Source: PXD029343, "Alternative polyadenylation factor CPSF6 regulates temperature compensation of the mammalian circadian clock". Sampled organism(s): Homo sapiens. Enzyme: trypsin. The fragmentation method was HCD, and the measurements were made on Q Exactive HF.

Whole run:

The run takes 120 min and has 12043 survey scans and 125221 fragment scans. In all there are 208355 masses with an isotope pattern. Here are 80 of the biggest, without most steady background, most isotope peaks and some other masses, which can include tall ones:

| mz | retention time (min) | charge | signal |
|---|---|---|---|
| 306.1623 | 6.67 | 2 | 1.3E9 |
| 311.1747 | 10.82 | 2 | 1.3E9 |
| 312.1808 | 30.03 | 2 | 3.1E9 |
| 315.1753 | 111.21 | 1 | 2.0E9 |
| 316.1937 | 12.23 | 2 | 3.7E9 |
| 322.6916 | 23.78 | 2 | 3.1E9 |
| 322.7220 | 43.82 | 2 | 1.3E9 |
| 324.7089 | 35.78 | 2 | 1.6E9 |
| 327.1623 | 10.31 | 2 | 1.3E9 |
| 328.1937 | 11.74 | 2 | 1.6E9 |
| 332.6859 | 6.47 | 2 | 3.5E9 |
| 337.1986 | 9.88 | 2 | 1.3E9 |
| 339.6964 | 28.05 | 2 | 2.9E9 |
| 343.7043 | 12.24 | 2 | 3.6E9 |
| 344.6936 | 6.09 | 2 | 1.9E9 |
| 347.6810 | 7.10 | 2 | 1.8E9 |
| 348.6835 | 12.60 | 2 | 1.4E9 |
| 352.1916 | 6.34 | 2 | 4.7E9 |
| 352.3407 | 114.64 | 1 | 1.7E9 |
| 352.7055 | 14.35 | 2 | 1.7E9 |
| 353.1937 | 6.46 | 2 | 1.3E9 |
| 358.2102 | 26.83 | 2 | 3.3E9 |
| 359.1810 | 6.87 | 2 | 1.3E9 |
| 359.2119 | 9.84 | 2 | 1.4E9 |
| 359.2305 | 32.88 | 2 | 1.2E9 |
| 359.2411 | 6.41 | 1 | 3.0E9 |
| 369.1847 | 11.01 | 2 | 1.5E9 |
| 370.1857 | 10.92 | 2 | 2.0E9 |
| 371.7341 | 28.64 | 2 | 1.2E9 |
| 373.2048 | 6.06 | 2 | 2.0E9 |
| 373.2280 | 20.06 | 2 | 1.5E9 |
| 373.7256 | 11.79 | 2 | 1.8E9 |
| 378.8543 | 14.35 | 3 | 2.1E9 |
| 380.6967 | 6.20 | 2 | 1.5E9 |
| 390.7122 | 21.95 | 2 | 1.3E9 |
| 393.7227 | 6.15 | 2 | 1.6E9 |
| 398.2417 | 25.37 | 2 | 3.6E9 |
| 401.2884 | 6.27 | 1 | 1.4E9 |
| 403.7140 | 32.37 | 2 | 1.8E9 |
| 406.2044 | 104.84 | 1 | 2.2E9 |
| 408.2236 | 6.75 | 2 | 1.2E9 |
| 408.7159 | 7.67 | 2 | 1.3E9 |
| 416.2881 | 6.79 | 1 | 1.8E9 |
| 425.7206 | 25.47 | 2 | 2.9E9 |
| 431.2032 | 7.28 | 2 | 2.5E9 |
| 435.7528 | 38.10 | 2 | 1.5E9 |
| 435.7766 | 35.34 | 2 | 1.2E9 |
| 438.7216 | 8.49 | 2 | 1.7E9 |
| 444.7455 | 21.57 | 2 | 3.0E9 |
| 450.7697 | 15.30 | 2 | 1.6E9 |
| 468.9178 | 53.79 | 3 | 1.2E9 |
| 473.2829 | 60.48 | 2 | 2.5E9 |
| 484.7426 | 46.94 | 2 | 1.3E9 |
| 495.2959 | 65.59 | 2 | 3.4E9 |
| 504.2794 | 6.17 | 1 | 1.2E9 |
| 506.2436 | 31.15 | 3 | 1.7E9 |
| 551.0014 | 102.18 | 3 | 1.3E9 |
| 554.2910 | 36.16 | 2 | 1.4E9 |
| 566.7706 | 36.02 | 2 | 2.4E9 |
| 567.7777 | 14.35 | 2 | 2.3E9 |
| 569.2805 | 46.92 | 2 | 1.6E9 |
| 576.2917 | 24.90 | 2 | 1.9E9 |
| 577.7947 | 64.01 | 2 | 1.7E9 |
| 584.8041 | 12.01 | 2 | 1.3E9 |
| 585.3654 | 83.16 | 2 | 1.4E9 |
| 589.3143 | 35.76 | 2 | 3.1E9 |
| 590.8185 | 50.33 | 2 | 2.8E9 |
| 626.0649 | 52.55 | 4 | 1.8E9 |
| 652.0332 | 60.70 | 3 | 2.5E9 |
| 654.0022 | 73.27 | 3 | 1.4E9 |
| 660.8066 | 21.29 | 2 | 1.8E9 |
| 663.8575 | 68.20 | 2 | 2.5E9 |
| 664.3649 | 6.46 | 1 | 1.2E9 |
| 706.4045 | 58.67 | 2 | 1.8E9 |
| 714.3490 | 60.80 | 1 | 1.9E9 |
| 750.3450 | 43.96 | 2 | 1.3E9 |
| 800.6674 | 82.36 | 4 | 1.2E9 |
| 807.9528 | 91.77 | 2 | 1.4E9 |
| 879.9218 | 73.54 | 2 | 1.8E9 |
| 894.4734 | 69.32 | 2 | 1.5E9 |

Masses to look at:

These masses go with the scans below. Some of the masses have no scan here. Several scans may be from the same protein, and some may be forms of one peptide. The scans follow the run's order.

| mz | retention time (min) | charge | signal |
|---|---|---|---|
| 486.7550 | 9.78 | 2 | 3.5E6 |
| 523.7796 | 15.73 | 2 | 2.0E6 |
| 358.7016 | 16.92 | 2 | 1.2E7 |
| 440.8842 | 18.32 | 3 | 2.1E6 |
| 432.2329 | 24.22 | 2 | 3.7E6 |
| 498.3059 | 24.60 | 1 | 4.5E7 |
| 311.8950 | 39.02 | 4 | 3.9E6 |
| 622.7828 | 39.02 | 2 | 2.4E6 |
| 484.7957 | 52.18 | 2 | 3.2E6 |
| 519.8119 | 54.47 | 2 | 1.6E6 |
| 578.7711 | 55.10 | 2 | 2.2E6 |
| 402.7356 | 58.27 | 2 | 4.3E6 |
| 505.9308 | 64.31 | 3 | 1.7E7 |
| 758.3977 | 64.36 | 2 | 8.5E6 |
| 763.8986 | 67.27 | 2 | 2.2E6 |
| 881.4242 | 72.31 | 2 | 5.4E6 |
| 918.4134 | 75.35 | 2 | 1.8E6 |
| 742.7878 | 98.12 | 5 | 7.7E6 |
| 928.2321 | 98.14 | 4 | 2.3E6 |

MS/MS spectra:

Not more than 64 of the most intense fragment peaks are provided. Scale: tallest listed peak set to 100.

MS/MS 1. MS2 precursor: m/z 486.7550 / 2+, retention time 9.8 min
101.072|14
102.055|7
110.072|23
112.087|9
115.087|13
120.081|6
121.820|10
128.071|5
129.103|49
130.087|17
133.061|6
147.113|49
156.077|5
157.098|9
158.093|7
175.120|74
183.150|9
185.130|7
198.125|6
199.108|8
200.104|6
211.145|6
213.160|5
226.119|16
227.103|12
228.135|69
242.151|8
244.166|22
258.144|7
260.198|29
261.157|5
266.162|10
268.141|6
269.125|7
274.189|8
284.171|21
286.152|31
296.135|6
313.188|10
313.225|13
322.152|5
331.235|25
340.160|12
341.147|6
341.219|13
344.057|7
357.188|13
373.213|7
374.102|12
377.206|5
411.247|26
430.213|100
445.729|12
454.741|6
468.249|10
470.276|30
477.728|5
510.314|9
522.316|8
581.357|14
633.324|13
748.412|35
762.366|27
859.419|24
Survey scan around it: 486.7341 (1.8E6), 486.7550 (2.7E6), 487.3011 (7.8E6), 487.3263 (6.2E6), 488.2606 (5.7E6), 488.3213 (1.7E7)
Candidate peptides:
* LPEQQTEK (secure, 99%)
Protein: Brefeldin A-inhibited guanine nucleotide-exchange protein 1 (ARFGEF1, Q9Y6D6)
Peak labels: [(430.213, "y7++"), (129.103, "y1-H2O"), (147.113, "y1"), (762.366, "y6"), (859.419, "y7"), (130.087, "y1-NH3"), (101.072, "imm. Q"), (633.324, "y5"), (468.249, "b4"), (183.150, "a2"), (258.144, "y2-H2O"), (102.055, "imm. E"), (211.145, "b2"), (377.206, "y3")]

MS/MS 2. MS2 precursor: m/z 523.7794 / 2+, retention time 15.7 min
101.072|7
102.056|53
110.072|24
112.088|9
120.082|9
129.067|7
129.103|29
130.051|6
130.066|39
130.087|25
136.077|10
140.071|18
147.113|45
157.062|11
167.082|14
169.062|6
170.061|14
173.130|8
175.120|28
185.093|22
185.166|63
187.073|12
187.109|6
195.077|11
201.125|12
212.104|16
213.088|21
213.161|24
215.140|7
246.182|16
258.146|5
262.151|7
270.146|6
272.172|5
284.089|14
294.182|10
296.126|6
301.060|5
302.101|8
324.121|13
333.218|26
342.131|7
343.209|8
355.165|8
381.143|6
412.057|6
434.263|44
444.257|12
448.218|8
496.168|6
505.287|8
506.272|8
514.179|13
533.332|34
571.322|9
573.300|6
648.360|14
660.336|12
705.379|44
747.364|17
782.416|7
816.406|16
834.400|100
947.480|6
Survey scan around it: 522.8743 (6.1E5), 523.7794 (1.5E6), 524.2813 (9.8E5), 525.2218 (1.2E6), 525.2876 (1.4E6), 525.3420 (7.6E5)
Candidate peptides:
* VLSSSETPAR (secure, 99%)
Protein: Histone deacetylase 7 (HDAC7, Q8WUI4)
Peak labels: [(834.400, "y8"), (185.166, "a2"), (102.056, "imm. E"), (175.120, "y1"), (213.161, "b2"), (747.364, "y7"), (660.336, "y6"), (444.257, "y4"), (112.088, "imm. R-NH3"), (343.209, "y3"), (573.300, "y5"), (947.480, "y9"), (270.146, "int TPA")]

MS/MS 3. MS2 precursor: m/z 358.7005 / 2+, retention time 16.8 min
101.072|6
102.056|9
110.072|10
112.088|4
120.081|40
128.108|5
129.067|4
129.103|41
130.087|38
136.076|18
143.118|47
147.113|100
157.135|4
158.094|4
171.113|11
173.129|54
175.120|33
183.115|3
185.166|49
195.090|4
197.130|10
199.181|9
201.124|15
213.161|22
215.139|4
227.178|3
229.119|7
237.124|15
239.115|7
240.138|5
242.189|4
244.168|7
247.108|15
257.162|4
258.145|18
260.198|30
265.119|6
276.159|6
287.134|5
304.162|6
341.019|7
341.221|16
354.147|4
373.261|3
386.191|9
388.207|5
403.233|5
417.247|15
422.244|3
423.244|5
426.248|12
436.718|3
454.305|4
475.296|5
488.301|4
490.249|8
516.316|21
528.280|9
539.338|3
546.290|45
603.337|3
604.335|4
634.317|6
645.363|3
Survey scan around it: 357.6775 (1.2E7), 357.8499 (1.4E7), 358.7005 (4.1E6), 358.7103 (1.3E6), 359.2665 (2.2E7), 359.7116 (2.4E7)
Candidate peptides: unassigned

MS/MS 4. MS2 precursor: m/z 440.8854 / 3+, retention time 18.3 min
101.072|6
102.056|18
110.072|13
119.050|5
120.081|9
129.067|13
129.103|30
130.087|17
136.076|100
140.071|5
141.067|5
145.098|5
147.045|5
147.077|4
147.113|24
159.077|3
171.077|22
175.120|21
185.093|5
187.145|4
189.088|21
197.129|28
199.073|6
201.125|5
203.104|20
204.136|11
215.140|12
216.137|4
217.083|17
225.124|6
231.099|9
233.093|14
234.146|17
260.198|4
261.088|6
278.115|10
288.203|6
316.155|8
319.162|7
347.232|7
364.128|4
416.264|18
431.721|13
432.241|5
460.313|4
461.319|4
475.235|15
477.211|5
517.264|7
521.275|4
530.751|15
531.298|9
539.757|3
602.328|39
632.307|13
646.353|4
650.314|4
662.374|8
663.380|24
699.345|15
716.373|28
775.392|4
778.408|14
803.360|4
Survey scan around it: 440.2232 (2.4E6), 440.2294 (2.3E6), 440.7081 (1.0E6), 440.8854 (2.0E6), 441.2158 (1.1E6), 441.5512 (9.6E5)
Candidate peptides:
* ELESSEDRLDK (secure, 99%)
Protein: Leucine zipper protein 1 (LUZP1, Q86V48)
Peak labels: [(129.103, "y1-H2O"), (147.113, "y1"), (102.056, "a1"), (130.087, "y1-NH3"), (475.235, "y8++"), (530.751, "y9-H2O++"), (431.721, "y7++"), (215.140, "a2"), (225.124, "b2-H2O"), (646.353, "y5"), (775.392, "y6"), (539.757, "y9++")]

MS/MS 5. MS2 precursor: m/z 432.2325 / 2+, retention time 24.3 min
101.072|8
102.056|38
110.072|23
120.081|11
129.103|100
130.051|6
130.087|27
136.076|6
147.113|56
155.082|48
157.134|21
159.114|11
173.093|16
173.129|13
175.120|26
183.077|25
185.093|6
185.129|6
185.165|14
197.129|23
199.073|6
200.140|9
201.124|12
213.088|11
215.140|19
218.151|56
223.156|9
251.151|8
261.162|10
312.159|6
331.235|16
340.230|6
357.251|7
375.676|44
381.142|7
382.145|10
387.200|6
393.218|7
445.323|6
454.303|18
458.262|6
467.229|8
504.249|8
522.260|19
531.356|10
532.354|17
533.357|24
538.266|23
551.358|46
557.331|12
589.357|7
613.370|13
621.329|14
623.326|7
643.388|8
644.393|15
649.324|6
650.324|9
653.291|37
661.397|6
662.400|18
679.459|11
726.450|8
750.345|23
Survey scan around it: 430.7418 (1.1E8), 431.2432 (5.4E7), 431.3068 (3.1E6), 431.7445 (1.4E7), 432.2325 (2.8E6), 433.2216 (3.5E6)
Candidate peptides:
* ELVEM[+15.9949]VK (secure, 98%)
Protein: DnaJ homolog subfamily C member 2 (DNAJC2, Q99543)
Peak labels: [(129.103, "y1-H2O"), (147.113, "y1"), (102.056, "a1"), (130.087, "y1-NH3"), (215.140, "a2"), (522.260, "y4"), (621.329, "y5"), (557.331, "y5-CH4SO"), (504.249, "y4-H2O"), (393.218, "y3"), (458.262, "y4-CH4SO")]

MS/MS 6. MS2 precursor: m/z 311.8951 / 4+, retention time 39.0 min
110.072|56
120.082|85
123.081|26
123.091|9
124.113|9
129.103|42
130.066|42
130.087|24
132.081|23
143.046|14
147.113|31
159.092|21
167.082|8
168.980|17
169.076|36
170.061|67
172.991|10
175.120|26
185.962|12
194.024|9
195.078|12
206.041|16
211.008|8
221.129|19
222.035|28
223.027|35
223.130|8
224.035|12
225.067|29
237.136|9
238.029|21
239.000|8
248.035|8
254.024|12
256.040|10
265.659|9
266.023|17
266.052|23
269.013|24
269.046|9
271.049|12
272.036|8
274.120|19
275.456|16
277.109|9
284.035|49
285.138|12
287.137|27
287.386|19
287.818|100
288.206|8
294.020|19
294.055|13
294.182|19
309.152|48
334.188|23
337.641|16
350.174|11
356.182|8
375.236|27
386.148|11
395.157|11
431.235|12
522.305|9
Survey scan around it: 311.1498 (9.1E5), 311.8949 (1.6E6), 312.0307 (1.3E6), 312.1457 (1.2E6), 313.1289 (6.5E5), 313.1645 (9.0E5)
Candidate peptides:
* DWEM[+15.9949]HVHFK (secure, 99%)
Protein: Vesicular integral-membrane protein VIP36 (LMAN2, Q12907)
Peak labels: [(120.082, "imm. F"), (110.072, "imm. H"), (129.103, "y1-H2O"), (147.113, "y1"), (130.087, "y1-NH3"), (334.188, "y5++"), (159.092, "imm. W"), (294.182, "y2"), (274.120, "a2"), (431.235, "y3"), (265.659, "y4++"), (223.130, "y5+++")]

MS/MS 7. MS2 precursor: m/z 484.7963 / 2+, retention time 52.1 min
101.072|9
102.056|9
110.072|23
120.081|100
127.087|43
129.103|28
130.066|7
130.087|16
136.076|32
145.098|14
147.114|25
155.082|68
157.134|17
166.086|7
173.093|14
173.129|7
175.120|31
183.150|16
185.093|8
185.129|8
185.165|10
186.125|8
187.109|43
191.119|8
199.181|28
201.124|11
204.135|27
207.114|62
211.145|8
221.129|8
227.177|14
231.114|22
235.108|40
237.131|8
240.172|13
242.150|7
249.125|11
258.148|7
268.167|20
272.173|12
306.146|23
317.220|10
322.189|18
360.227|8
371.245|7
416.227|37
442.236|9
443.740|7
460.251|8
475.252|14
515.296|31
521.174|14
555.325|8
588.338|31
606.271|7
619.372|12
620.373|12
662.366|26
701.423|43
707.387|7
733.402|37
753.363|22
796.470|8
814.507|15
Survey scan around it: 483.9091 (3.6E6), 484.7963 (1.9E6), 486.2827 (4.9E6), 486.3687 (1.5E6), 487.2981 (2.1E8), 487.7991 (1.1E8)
Candidate peptides:
* GPILLDNVK (secure, 99%)
Protein: Scavenger receptor cysteine-rich domain-containing group B protein (SSC4D, Q8WTU2)
Peak labels: [(155.082, "b2"), (701.423, "y6"), (127.087, "a2"), (588.338, "y5"), (129.103, "y1-H2O"), (147.114, "y1"), (268.167, "b3"), (130.087, "y1-NH3"), (814.507, "y7"), (475.252, "y4"), (240.172, "a3"), (360.227, "y3")]

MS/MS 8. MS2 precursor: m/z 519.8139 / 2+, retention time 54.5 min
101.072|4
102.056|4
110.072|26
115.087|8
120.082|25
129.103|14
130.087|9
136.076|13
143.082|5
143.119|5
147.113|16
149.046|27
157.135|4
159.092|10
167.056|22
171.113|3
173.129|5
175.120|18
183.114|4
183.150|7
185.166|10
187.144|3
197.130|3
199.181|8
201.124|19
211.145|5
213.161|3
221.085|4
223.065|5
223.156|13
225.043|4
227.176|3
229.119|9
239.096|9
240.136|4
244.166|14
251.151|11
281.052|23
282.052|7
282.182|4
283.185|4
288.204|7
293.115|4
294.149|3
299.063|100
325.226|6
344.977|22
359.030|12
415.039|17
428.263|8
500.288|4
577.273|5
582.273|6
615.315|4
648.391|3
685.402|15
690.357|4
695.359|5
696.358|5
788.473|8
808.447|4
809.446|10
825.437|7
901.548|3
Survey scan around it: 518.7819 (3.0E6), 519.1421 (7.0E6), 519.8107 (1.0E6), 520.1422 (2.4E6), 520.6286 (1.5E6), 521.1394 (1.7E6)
Candidate peptides:
* HLAVLNFPK (secure, 99%)
Protein: Origin recognition complex subunit 5 (ORC5, O43913)
Peak labels: [(110.072, "imm. H"), (120.082, "imm. F"), (147.113, "y1"), (244.166, "y2"), (129.103, "y1-H2O"), (223.156, "a2"), (251.151, "b2"), (130.087, "y1-NH3"), (788.473, "y7"), (648.391, "b6"), (901.548, "y8")]

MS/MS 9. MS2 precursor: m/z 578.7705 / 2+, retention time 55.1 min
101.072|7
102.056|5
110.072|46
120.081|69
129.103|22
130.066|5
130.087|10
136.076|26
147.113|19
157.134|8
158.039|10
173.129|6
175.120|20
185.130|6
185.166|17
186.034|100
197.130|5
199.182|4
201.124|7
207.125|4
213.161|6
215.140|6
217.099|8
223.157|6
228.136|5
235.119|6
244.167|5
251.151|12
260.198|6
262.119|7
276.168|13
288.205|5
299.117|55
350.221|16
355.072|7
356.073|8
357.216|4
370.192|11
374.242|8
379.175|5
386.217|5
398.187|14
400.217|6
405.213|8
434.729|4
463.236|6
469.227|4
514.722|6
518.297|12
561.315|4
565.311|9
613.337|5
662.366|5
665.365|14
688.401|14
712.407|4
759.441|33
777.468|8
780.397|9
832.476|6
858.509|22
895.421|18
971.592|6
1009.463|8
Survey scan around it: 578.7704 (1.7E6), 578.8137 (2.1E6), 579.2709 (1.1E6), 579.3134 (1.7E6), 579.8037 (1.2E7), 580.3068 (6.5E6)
Candidate peptides:
* FNDDFIETR (secure, 99%)
Protein: Sorting nexin-7 (SNX7, Q9UNH6)
Peak labels: [(120.081, "imm. F"), (175.120, "y1"), (895.421, "y7"), (665.365, "y5"), (276.168, "y2"), (518.297, "y4"), (780.397, "y6"), (405.213, "y3"), (1009.463, "y8"), (262.119, "b2"), (102.056, "imm. E")]

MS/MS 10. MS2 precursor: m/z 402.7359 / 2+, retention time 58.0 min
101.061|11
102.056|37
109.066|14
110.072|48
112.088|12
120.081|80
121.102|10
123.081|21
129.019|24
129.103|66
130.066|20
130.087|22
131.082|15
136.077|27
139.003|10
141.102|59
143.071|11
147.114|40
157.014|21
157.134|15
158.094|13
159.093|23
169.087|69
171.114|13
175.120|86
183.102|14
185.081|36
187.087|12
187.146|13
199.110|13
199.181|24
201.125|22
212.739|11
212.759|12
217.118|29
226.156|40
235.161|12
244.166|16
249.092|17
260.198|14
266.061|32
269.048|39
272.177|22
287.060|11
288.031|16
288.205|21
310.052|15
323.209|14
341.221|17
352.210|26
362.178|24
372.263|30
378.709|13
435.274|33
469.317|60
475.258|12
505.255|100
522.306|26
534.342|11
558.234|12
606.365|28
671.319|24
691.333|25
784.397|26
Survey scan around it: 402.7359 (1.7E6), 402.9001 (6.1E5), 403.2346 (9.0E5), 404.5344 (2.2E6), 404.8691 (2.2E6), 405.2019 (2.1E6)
Candidate peptides:
* TPSFPKK (probable, 90%)
Protein: Interferon-stimulated 20 kDa exonuclease-like 2 (ISG20L2, Q9H9L3)
Peak labels: [(120.081, "imm. F"), (129.103, "y1-H2O"), (147.114, "y1"), (372.263, "y3"), (606.365, "y5"), (352.210, "y6++"), (130.087, "y1-NH3"), (199.110, "b2"), (171.114, "a2")]

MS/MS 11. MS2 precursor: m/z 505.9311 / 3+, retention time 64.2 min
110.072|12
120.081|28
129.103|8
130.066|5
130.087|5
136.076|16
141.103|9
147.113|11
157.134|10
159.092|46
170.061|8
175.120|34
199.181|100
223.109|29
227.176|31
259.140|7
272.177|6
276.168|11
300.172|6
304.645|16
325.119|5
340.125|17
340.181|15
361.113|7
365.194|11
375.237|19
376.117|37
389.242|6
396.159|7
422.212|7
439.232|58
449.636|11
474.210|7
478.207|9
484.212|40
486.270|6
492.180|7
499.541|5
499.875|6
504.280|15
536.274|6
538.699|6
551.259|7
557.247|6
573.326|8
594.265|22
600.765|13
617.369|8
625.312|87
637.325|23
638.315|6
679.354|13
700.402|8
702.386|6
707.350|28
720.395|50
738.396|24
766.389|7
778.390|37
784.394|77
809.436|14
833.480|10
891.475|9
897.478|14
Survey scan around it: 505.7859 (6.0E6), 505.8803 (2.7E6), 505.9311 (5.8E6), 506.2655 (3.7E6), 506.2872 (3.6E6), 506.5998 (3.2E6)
Candidate peptides:
* NLHGDGIALWYTR (secure, 99%)
Protein: Vesicular integral-membrane protein VIP36 (LMAN2, Q12907)
Peak labels: [(625.312, "y4"), (439.232, "y3"), (159.092, "imm. W"), (778.390, "b8"), (175.120, "y1"), (707.350, "b7"), (738.396, "y5"), (594.265, "b6"), (304.645, "y4-NH3++"), (136.076, "imm. Y"), (809.436, "y6"), (679.354, "a7"), (110.072, "imm. H"), (276.168, "y2"), (365.194, "b3"), (891.475, "b9"), (259.140, "y2-NH3"), (422.212, "b4"), (272.177, "int LW-CO"), (300.172, "int LW")]
Likely also present: LLFTM[+15.9949]LEK (2+), giving y1 147.113, b2 227.176, y3 389.242, y4 536.274, y5 637.325, y6 784.394, y7 897.478

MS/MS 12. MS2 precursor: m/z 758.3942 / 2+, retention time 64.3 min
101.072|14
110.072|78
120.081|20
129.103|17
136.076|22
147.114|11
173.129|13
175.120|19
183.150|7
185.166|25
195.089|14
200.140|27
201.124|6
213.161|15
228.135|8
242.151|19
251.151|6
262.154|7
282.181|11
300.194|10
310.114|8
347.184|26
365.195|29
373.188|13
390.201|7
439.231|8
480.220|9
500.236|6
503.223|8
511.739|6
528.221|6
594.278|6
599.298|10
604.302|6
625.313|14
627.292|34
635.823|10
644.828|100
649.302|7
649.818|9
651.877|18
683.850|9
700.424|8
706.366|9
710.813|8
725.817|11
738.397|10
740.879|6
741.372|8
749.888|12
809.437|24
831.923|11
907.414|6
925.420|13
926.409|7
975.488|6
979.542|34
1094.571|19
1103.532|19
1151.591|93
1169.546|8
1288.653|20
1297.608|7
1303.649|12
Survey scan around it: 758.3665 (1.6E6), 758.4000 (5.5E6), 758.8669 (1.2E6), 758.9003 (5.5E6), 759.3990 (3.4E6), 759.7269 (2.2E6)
Same neutral mass as scan 11, at another charge and at about the same time. Recurring here: that scan's b3, y1, y3, y4, y5 and y6.
Candidate peptides:
* NLHGDGIALWYTR (secure, 99%)
Protein: Vesicular integral-membrane protein VIP36 (LMAN2, Q12907)
Peak labels: [(644.828, "y11++"), (1151.591, "y10"), (110.072, "imm. H"), (979.542, "y8"), (365.195, "b3"), (200.140, "a2"), (347.184, "b3-H2O"), (809.437, "y6"), (136.076, "imm. Y"), (1288.653, "y11"), (1094.571, "y9"), (242.151, "int GIA"), (175.120, "y1"), (625.313, "y4"), (195.089, "int HG"), (635.823, "y11-H2O++"), (738.397, "y5"), (439.231, "y3"), (228.135, "b2"), (310.114, "int HGD"), (251.151, "int LH")]

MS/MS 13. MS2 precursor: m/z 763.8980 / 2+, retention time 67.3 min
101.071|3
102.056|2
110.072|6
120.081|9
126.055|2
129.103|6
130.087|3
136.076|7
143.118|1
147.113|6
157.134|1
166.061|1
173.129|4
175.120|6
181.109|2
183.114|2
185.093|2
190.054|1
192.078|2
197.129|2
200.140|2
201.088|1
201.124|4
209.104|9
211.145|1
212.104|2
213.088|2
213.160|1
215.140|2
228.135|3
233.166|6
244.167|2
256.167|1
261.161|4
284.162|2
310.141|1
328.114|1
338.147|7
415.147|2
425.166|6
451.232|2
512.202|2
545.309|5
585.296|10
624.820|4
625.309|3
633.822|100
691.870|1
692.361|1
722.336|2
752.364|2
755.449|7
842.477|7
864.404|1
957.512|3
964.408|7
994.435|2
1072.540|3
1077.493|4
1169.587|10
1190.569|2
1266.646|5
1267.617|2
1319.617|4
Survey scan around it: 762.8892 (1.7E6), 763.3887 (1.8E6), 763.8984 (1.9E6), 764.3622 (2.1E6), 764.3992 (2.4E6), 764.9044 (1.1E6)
Candidate peptides:
* LFPPDDSPLPVSSR (secure, 99%)
Protein: Serine/arginine-rich splicing factor 11 (SRSF11, Q05519)
Peak labels: [(633.822, "y12++"), (1169.587, "y11"), (585.296, "y11++"), (120.081, "imm. F"), (842.477, "y8"), (755.449, "y7"), (175.120, "y1"), (425.166, "int PPDD"), (233.166, "a2"), (545.309, "y5"), (1266.646, "y12"), (261.161, "b2"), (624.820, "y12-H2O++"), (1072.540, "y10"), (625.309, "y12-NH3++"), (957.512, "y9"), (185.093, "int SP"), (512.202, "int PPDDS"), (213.088, "int PD"), (415.147, "int PDDS"), (284.162, "int PVS"), (197.129, "int PV"), (310.141, "int PPD"), (211.145, "int PL"), (328.114, "int PDD")]

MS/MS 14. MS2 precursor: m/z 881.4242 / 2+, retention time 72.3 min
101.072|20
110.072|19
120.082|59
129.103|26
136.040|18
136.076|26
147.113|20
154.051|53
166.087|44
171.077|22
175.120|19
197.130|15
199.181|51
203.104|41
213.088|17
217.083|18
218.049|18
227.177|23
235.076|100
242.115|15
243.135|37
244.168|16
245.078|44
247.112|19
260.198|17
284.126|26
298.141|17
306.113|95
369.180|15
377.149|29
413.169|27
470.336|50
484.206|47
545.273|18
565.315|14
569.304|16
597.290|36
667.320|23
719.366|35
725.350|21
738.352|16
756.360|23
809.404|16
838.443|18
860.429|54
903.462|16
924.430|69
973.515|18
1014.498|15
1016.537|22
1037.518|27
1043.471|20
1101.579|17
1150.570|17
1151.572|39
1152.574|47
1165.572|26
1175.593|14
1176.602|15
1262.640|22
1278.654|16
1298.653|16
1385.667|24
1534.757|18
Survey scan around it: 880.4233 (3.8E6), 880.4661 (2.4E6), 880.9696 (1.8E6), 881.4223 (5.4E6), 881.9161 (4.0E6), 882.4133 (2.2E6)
Candidate peptides:
* DPAEALQLPM[+15.9949]DYVQR (uncertain, 40%)
Protein: Phenylalanine--tRNA ligase alpha subunit (FARSA, Q9Y285), if the peptide is right
Peak labels: [(924.430, "y7"), (860.429, "y7-CH4SO"), (484.206, "b5"), (597.290, "b6"), (413.169, "b4"), (1037.518, "y8"), (284.126, "b3"), (136.076, "imm. Y"), (1165.572, "y9"), (725.350, "b7"), (101.072, "imm. Q"), (175.120, "y1"), (838.443, "b8"), (973.515, "y8-CH4SO"), (213.088, "b2"), (1101.579, "y9-CH4SO"), (298.141, "int PAE"), (1278.654, "y10"), (369.180, "int PAEA"), (565.315, "y4")]

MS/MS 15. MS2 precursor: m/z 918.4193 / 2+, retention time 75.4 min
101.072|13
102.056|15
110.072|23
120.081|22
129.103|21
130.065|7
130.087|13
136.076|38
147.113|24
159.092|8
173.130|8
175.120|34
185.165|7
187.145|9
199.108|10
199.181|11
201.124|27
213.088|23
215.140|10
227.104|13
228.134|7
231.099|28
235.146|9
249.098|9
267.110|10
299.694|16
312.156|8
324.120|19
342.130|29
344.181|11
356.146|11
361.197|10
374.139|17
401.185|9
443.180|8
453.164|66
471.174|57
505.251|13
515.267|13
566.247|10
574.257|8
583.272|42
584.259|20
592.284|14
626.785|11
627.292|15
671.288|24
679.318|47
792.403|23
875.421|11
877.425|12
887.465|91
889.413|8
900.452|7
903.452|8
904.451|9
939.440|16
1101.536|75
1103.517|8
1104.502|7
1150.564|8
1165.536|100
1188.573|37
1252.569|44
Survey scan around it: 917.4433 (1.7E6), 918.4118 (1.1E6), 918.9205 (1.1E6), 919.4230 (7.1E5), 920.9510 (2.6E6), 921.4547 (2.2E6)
Candidate peptides:
* [-17.0265]-QETELSPEM[+15.9949]ISSGSWR (secure, 99%)
Protein: Phenylalanine--tRNA ligase alpha subunit (FARSA, Q9Y285)
Peak labels: [(1165.536, "y10"), (1101.536, "y10-CH4SO"), (453.164, "b4-H2O"), (471.174, "b4"), (679.318, "y6"), (1252.569, "y11"), (583.272, "y10++"), (1188.573, "y11-CH4SO"), (175.120, "y1"), (342.130, "b3"), (231.099, "int ET"), (201.124, "int LS"), (671.288, "b6"), (792.403, "y7"), (213.088, "a2"), (584.259, "b5"), (324.120, "b3-H2O"), (374.139, "int PEM[+15.9949]"), (939.440, "y8"), (627.292, "y11++ isotope"), (102.056, "imm. E"), (592.284, "y5"), (505.251, "y4"), (101.072, "imm. Q"), (227.104, "int PE"), (344.181, "int TEL"), (626.785, "y11++"), (199.108, "int PE-CO"), (566.247, "b5-H2O"), (361.197, "y2"), (159.092, "imm. W"), (443.180, "a4"), (574.257, "int PEM[+15.9949]IS"), (173.130, "int LS-CO")]

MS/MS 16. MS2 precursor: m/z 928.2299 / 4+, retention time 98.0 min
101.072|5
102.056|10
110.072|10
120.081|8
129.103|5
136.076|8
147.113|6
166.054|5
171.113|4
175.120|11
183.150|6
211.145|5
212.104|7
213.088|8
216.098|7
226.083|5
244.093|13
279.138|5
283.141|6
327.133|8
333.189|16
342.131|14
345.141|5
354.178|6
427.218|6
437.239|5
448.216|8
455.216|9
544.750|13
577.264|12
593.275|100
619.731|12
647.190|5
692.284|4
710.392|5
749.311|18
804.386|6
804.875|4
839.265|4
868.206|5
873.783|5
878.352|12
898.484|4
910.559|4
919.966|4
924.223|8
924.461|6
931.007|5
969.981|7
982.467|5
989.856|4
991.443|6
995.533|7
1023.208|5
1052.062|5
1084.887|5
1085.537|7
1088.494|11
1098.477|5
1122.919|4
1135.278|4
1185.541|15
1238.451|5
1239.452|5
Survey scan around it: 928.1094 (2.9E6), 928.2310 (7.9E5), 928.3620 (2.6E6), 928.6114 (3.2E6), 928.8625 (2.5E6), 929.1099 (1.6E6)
Candidate peptides:
* NETLDATHLAEFHQIEGVVADHGLTLGHLM[+15.9949]GVLR (probable, 90%)
Protein: Phenylalanine--tRNA ligase alpha subunit (FARSA, Q9Y285)
Peak labels: [(244.093, "b2"), (175.120, "y1"), (110.072, "imm. H"), (102.056, "imm. E"), (120.081, "imm. F"), (327.133, "b3-H2O"), (216.098, "a2"), (995.533, "y19++"), (804.386, "b14++"), (345.141, "b3"), (710.392, "y13++"), (1052.062, "y20++"), (931.007, "y18++"), (1084.887, "y30+++"), (226.083, "b2-H2O"), (101.072, "imm. Q"), (898.484, "y8")]

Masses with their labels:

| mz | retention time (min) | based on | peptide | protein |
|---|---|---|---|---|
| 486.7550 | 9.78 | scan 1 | LPEQQTEK | ARFGEF1 |
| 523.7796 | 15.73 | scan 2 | VLSSSETPAR | HDAC7 |
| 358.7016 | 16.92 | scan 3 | unlabelled | - |
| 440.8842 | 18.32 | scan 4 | ELESSEDRLDK | LUZP1 |
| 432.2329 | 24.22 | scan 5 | ELVEM[+15.9949]VK | DNAJC2 |
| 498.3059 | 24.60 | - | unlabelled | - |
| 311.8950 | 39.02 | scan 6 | DWEM[+15.9949]HVHFK | LMAN2 |
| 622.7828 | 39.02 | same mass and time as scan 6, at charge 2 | DWEM[+15.9949]HVHFK | LMAN2 |
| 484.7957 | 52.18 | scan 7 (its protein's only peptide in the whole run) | GPILLDNVK | SSC4D (rests on one peptide) |
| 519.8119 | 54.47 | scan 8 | HLAVLNFPK | ORC5 |
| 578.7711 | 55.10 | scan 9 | FNDDFIETR | SNX7 |
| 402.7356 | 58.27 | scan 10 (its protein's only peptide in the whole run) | TPSFPKK | ISG20L2 (rests on one peptide) |
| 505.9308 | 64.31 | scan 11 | NLHGDGIALWYTR | LMAN2 |
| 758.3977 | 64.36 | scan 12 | NLHGDGIALWYTR | LMAN2 |
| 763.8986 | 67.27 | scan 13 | LFPPDDSPLPVSSR | SRSF11 |
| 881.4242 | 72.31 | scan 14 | DPAEALQLPM[+15.9949]DYVQR (only a guess) | FARSA, if the peptide is right |
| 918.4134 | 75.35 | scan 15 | [-17.0265]-QETELSPEM[+15.9949]ISSGSWR | FARSA |
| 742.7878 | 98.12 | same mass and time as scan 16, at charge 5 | NETLDATHLAEFHQIEGVVADHGLTLGHLM[+15.9949]GVLR | FARSA |
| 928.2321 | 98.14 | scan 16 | NETLDATHLAEFHQIEGVVADHGLTLGHLM[+15.9949]GVLR | FARSA |

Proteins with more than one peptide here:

- Scans 6, 11 and 12: 2 peptides of Vesicular integral-membrane protein VIP36 (LMAN2, Q12907). These scans cover residues 111-119 and 127-139 of its 356 residues.
- Scans 15 and 16: 2 peptides of Phenylalanine--tRNA ligase alpha subunit (FARSA, Q9Y285). These scans cover residues 188-203 and 359-392 of its 508 residues. Scan 14 may belong here too.